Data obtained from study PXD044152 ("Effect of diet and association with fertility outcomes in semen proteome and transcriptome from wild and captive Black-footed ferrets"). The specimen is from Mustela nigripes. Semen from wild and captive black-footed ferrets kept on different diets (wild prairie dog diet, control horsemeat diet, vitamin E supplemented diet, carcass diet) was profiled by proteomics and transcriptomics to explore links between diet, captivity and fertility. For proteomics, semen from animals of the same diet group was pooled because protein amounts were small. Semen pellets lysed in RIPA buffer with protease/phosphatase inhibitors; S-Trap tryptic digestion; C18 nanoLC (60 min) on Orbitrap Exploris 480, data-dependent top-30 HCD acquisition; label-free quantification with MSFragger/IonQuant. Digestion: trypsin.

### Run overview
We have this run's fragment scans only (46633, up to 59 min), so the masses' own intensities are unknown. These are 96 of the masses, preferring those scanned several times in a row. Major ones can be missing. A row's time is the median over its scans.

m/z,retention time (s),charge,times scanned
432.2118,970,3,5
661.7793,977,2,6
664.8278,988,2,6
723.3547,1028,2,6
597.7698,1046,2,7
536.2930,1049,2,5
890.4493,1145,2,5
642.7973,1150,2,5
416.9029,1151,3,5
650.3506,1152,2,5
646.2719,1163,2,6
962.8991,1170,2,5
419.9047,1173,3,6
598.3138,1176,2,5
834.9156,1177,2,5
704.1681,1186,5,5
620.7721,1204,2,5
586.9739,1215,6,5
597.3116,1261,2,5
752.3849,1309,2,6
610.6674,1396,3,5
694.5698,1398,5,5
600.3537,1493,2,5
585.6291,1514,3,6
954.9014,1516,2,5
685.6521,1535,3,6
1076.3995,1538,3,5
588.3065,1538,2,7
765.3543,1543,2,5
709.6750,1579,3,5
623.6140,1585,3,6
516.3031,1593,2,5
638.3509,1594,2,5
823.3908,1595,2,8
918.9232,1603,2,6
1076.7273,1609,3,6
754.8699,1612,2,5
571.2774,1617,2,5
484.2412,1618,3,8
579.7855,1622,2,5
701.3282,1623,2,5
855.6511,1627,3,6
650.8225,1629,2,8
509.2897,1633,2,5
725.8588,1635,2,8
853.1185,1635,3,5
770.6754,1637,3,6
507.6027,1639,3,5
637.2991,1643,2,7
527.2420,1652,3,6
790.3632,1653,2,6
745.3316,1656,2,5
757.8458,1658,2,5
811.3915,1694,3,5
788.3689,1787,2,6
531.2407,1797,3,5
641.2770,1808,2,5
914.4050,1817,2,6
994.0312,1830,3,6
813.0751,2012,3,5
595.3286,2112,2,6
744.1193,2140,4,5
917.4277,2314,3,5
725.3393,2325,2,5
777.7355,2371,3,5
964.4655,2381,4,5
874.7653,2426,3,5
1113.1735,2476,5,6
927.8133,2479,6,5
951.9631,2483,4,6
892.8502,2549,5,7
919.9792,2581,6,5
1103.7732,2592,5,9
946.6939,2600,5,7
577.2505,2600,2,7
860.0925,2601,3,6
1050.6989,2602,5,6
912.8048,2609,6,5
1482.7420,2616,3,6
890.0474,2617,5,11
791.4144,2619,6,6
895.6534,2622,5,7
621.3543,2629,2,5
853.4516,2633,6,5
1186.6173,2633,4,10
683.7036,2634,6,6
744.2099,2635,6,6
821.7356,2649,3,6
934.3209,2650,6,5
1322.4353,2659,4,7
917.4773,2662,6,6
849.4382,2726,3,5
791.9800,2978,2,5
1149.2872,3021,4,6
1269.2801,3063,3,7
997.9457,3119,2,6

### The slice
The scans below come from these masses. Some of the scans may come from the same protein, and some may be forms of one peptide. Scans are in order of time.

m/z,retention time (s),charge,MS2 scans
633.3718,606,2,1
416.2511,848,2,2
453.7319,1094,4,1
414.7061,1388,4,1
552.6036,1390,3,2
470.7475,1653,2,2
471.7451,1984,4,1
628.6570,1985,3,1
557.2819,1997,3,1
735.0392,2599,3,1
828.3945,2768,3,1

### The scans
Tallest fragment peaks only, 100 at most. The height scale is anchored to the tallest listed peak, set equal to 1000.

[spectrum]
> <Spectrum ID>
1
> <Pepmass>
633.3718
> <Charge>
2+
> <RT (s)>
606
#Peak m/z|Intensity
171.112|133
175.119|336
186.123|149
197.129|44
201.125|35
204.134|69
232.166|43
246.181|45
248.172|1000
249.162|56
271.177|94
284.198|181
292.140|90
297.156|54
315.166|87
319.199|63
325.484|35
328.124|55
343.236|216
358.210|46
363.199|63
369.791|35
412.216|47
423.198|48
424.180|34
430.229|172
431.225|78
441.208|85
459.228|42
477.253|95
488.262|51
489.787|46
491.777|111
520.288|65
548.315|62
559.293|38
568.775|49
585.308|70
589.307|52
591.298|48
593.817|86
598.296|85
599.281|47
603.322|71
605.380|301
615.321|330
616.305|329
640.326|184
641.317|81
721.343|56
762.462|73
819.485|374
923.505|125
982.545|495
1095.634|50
Top hit: GLIYGKPGHPVK (confident, 99%)
Source protein: Zona pellucida binding protein 2 (ZPBP2, M3YU46, Mustela putorius)
Ions assigned:
171.112: b2
246.181: y2
284.198: b3
292.140: internal-PGH
343.236: y3
488.262: internal-PGHPV
491.777: y9++
520.288: y5-NH3
548.315: y10++
762.462: y7
819.485: y8
923.505: b9
982.545: y9
1095.634: y10

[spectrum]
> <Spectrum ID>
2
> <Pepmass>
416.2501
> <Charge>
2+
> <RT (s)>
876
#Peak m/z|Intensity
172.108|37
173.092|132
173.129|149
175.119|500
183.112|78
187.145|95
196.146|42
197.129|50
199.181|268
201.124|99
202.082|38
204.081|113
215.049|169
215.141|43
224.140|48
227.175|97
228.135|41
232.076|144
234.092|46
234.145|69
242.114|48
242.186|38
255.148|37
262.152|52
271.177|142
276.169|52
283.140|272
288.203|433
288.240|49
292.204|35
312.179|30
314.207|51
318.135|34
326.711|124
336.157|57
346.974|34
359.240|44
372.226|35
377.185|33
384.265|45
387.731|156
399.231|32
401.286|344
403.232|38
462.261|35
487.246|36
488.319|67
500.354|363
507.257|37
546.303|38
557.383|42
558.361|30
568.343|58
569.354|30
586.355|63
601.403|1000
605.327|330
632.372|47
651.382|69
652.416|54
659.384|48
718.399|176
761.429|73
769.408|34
Top hit: IITTDLR (doubtful, 30%); LITTDIR (doubtful, 30%)
The I/L forms fit the peaks equally well.
Source protein: Proprotein convertase subtilisin/kexin type 5 (PCSK5, A0A8U0SES6, Mustela putorius), if the peptide is right
Ions assigned, taking the likeliest candidate:
175.119: y1
199.181: a2
227.175: b2
271.177: y2-NH3
288.203: y2
403.232: y3
487.246: y4-NH3
605.327: y5

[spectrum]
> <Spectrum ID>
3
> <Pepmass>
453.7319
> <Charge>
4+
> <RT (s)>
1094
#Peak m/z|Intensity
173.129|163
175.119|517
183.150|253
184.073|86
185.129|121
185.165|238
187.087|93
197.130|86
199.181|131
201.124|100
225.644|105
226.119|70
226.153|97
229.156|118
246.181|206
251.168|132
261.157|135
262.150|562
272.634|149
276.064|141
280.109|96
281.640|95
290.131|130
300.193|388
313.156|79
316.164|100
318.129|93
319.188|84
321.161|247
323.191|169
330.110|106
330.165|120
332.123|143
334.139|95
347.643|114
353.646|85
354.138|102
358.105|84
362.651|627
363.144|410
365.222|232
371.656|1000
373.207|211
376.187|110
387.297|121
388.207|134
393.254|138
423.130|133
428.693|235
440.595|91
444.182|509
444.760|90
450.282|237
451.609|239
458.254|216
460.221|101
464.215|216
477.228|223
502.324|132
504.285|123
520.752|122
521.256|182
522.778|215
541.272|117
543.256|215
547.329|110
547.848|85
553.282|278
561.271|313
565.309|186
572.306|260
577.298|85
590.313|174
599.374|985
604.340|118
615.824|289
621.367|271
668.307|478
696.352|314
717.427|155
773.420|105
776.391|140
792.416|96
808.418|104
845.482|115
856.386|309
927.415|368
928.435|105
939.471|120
Top hit: LHHSSPILAC[+57.0215]MDFKR (confident, 99%)
Source protein: Zona pellucida binding protein 2 (ZPBP2, M3YU46, Mustela putorius)
Ions assigned:
175.119: y1
225.644: y3++
272.634: b5-H2O++
281.640: b5++
321.161: b6-H2O++
330.165: b6++
388.207: b3
428.693: y6++
450.282: y3
464.215: y7++
520.752: y8++
521.256: y13+++
565.309: y4
577.298: y9++
696.352: y5
856.386: y6
927.415: y7

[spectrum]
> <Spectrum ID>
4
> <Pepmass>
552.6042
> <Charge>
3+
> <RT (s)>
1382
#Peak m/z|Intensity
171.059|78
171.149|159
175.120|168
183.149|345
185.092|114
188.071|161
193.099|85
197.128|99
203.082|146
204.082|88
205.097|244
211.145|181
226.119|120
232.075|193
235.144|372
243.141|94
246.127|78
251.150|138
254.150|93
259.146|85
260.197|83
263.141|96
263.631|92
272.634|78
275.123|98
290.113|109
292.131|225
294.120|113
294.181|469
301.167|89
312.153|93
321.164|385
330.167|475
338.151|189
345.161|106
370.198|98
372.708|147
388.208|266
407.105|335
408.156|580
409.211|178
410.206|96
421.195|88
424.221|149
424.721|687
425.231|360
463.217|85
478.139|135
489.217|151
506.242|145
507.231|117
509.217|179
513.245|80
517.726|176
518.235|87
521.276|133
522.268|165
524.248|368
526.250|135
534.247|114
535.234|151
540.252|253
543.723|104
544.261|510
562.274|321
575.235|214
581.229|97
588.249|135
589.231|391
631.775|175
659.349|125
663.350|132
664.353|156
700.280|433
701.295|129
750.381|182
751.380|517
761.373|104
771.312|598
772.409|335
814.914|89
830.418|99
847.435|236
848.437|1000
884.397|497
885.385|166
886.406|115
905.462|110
Compared with scan 3, this peptide measures about 156.11 Da lighter. Recurring here: scan 3's b3 and b6++. Moved by the same mass: scan 3's y3 to 294.181 (y2 here), y4 to 409.211 (y3 here), y5 to 540.252 (y4 here), y6 to 700.280 (y5 here), y7 to 771.312 (y6 here).
Top hit: LHHSSPILAC[+57.0215]MDFK (confident, 99%)
Source protein: Zona pellucida binding protein 2 (ZPBP2, M3YU46, Mustela putorius)
Ions assigned:
251.150: b2
272.634: b5-H2O++
294.181: y2
321.164: b6-H2O++
330.167: b6++
345.161: internal-LAC[+57.0215]
370.198: b3-H2O
388.208: b3
407.105: internal-C[+57.0215]MD
409.211: y3
478.139: internal-AC[+57.0215]MD
540.252: y4
544.261: b5-H2O
562.274: b5
700.280: y5
771.312: y6
772.409: b7
884.397: y7

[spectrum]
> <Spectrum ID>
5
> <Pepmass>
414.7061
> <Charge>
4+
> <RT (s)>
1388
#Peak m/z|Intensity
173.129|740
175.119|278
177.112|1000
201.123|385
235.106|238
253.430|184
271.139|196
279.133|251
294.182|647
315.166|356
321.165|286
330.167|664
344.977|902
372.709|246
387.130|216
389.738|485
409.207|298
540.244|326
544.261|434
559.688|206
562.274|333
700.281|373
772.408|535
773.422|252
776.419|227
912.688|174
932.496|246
The same neutral mass as scan 4, at another charge and at about the same time. Shared peaks include that scan's b5, b6++, b7, y2, y3, y4 and y5.
Top hit: LHHSSPILAC[+57.0215]MDFK (confident, 99%)
Source protein: Zona pellucida binding protein 2 (ZPBP2, M3YU46, Mustela putorius)
Ions assigned:
294.182: y2
321.165: b6-H2O++
330.167: b6++
409.207: y3
540.244: y4
544.261: b5-H2O
562.274: b5
700.281: y5
772.408: b7

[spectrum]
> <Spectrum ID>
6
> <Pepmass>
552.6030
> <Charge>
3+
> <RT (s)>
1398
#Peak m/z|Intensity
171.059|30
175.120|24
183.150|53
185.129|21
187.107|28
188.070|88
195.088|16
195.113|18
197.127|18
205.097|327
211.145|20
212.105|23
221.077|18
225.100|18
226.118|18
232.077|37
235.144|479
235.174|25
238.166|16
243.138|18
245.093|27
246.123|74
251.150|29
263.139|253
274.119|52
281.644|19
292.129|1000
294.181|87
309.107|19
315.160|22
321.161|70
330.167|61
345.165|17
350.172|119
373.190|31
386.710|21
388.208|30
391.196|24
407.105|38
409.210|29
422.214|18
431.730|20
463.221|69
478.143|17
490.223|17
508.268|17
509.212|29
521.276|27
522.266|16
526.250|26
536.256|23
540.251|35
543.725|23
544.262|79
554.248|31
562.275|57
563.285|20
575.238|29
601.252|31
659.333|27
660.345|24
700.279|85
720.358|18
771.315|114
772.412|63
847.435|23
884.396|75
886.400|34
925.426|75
The same precursor as scan 4 and at about the same time. The peaks in common include scan 4's b6++, b7, y2, y3, y4, y5, y6 and y7.
Top hit: LHHSSPILAC[+57.0215]MDFK (fairly confident, 90%)
Source protein: Zona pellucida binding protein 2 (ZPBP2, M3YU46, Mustela putorius)
Ions assigned:
251.150: b2
281.644: b5++
294.181: y2
321.161: b6-H2O++
330.167: b6++
386.710: b7++
388.208: b3
391.196: y3-H2O
407.105: internal-C[+57.0215]MD
409.210: y3
478.143: internal-AC[+57.0215]MD
540.251: y4
544.262: b5-H2O
562.275: b5
659.333: b6
700.279: y5
771.315: y6
772.412: b7
884.396: y7

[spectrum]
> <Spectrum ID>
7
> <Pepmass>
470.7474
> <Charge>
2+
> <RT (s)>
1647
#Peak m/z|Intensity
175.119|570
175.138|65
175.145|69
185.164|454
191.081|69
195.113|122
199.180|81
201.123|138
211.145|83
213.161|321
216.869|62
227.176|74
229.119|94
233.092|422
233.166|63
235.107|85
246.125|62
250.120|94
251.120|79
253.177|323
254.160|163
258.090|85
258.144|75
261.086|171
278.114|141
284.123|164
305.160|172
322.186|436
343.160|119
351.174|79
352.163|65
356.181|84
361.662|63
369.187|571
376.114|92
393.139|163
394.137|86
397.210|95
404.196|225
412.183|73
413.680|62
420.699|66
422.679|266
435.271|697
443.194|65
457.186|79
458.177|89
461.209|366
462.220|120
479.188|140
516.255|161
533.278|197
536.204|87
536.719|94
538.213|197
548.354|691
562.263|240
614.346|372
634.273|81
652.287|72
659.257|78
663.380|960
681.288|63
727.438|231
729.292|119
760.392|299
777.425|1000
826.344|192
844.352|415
Top hit: YNDLLFR (confident, 99%)
Source protein: Zona pellucida binding protein 2 (ZPBP2, M3YU46, Mustela putorius)
Ions assigned:
175.119: y1
250.120: a2
261.086: b2-NH3
278.114: b2
305.160: y2-NH3
322.186: y2
343.160: internal-NDL
376.114: b3-NH3
393.139: b3
435.271: y3
548.354: y4
663.380: y5
760.392: y6-NH3
777.425: y6

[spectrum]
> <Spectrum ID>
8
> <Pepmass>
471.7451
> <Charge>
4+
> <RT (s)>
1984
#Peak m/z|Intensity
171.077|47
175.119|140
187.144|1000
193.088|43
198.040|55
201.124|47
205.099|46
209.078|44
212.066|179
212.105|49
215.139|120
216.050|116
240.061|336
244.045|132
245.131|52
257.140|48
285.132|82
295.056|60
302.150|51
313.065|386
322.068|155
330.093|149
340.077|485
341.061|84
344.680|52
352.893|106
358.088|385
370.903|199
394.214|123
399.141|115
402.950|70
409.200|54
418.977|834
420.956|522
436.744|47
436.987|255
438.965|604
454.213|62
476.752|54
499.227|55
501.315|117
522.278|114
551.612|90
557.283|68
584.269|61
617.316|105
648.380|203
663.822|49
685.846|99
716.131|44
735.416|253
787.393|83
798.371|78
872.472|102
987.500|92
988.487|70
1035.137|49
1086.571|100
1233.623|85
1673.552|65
Top hit: TIPAMHFVDHSFQVVR (confident, 99%)
Source protein: Zona pellucida binding protein 2 (ZPBP2, M3YU46, Mustela putorius)
Ions assigned:
175.119: y1
187.144: a2
215.139: b2
436.744: y7++
499.227: internal-HFVD
501.315: y4
557.283: y14+++
584.269: internal-PAMHF
617.316: y10++
648.380: y5
685.846: y11++
735.416: y6
872.472: y7
987.500: y8
1086.571: y9
1233.623: y10

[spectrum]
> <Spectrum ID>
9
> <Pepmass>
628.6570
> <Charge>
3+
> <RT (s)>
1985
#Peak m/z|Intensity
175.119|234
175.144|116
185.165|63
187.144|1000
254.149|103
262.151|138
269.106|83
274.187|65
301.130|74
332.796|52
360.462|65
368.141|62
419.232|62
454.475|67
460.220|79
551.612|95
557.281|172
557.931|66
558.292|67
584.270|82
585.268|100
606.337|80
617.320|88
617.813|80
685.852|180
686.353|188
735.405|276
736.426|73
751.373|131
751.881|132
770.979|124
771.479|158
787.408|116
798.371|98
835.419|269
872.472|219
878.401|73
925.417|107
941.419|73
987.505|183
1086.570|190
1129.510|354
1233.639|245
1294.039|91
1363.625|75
The same neutral mass as scan 8, at another charge and at about the same time. Shared peaks include scan 8's y1, y7, y8, y9, y10, y10++, y11++ and y14+++.
Top hit: TIPAMHFVDHSFQVVR (confident, 99%)
Source protein: Zona pellucida binding protein 2 (ZPBP2, M3YU46, Mustela putorius)
Ions assigned:
175.119: y1
187.144: a2
269.106: internal-MH
274.187: y2
557.281: y14+++
617.320: y10++
685.852: y11++
686.353: y11++ M+1
751.373: y12++
751.881: y12++ M+1
835.419: y14++
872.472: y7
987.505: y8
1086.570: y9
1233.639: y10

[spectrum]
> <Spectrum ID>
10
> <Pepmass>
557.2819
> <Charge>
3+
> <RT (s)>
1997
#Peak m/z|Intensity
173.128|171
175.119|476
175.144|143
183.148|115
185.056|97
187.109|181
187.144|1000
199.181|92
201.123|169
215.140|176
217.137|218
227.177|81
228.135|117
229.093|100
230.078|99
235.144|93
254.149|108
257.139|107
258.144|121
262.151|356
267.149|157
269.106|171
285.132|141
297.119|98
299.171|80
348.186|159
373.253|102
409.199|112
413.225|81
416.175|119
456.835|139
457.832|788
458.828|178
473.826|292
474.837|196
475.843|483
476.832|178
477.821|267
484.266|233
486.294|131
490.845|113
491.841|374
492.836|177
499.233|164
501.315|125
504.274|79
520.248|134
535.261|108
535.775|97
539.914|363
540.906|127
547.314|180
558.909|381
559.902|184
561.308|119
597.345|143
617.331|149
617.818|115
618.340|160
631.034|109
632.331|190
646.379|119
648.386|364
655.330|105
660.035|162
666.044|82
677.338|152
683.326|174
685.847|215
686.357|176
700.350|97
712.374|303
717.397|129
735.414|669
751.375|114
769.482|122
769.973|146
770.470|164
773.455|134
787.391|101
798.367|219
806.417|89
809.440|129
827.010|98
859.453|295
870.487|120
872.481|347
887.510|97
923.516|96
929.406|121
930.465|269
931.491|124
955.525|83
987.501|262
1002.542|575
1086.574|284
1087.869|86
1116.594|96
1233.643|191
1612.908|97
Relative to scan 9, this peptide measures about 214.13 Da lighter. Shared peaks include scan 9's y1, y7, y8, y9, y10, y10++, y11++ and y12++.
Top hit: PAMHFVDHSFQVVR (confident, 99%)
Source protein: Zona pellucida binding protein 2 (ZPBP2, M3YU46, Mustela putorius)
Ions assigned:
175.119: y1
373.253: y3
416.175: internal-MHF
499.233: internal-HFVD
501.315: y4
617.331: y10++
648.386: y5
677.338: y11-NH3++
683.326: b6
685.847: y11++
717.397: y6-H2O
735.414: y6
751.375: y12++
798.367: b7
872.481: y7
987.501: y8
1086.574: y9
1233.643: y10

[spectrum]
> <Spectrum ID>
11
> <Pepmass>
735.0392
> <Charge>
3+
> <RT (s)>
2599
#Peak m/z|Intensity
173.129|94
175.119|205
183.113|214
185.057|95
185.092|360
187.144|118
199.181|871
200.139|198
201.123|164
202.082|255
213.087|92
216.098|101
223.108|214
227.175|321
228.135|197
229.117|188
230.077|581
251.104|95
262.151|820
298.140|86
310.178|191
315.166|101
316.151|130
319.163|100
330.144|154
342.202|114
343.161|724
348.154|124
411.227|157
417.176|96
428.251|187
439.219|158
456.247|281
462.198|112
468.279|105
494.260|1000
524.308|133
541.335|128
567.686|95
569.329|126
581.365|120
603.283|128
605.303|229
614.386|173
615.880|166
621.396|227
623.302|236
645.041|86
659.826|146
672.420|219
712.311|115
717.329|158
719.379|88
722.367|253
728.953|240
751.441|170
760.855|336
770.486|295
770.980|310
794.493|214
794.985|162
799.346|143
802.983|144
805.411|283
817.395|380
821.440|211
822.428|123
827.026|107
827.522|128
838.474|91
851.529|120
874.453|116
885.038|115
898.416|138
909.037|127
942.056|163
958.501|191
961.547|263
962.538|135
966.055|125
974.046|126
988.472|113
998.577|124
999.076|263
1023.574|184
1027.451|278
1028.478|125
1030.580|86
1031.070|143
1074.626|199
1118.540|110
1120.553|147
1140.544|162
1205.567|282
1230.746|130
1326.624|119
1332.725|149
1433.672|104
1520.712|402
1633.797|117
Top hit: ILDNLISDLSC[+57.0215]HVVEPSYK at M+1 (confident, 99%)
Source protein: Zona pellucida binding protein 2 (ZPBP2, M3YU46, Mustela putorius)
Ions assigned:
199.181: a2
227.175: b2
298.140: internal-ISD-H2O
310.178: y2
316.151: internal-ISD
330.144: internal-PSY-H2O
342.202: b3
343.161: internal-LDN
348.154: internal-PSY
411.227: y7++
428.251: a4
439.219: b4-NH3
456.247: b4
494.260: y4
541.335: a5
569.329: b5
603.283: y10++
623.302: y5
659.826: y11++
717.329: y12++
722.367: y6
751.441: b7-H2O
760.855: y13++
817.395: y14++
821.440: y7
958.501: y8
988.472: y17++
1118.540: y9
1205.567: y10
1433.672: y12
1520.712: y13
1633.797: y14

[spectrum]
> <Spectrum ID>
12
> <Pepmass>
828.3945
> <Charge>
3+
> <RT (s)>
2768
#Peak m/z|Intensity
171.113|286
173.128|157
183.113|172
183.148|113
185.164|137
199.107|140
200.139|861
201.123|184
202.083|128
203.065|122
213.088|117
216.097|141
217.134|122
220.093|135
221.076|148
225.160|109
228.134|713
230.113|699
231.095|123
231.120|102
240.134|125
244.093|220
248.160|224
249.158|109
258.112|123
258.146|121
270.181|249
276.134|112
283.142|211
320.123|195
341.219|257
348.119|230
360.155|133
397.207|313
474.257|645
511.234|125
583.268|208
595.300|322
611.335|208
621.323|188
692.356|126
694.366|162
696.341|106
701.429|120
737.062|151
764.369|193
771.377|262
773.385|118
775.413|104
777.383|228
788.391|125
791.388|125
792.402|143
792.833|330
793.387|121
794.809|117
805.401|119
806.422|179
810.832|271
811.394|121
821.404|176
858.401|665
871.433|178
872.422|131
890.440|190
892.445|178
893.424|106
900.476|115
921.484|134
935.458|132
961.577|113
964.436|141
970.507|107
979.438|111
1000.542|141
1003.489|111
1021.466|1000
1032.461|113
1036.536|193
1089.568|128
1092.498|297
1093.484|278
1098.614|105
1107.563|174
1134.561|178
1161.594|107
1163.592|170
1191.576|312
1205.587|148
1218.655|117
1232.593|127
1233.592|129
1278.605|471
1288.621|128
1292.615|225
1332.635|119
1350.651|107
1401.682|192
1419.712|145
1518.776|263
Top hit: LKMEDFQEALSGLYSC[+57.0215]TLSYK (fairly confident, 90%)
Source protein: Zona pellucida binding protein 2 (ZPBP2, M3YU46, Mustela putorius)
Ions assigned:
199.107: y3++
225.160: b2-NH3
240.134: internal-LSG-H2O
258.146: internal-LSG
397.207: y3
511.234: b8++
611.335: y5
696.341: y12++
764.369: b6
771.377: y6
858.401: y7
1021.466: b8
1092.498: b9
1134.561: y9
1191.576: y10
1205.587: b10
1278.605: y11
1292.615: b11

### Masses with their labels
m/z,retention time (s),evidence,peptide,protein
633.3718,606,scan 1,GLIYGKPGHPVK,ZPBP2
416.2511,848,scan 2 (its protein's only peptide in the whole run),IITTDLR (only a guess),"PCSK5, if the peptide is right (rests on one peptide)"
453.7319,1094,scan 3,LHHSSPILAC[+57.0215]MDFKR,ZPBP2
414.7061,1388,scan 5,LHHSSPILAC[+57.0215]MDFK,ZPBP2
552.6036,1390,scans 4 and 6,LHHSSPILAC[+57.0215]MDFK,ZPBP2
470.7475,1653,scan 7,YNDLLFR,ZPBP2
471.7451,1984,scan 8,TIPAMHFVDHSFQVVR,ZPBP2
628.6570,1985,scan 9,TIPAMHFVDHSFQVVR,ZPBP2
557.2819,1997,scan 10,PAMHFVDHSFQVVR,ZPBP2
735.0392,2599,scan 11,ILDNLISDLSC[+57.0215]HVVEPSYK at M+1,ZPBP2
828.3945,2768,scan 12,LKMEDFQEALSGLYSC[+57.0215]TLSYK,ZPBP2

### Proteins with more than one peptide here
- Scans 1, 3, 4, 5, 6, 7, 8, 9, 10, 11 and 12: 8 peptides of Zona pellucida binding protein 2 (ZPBP2, M3YU46, Mustela putorius). These scans cover residues 29-40, 45-59, 93-113, 158-164, 169-187 and 258-273 of its 326 residues.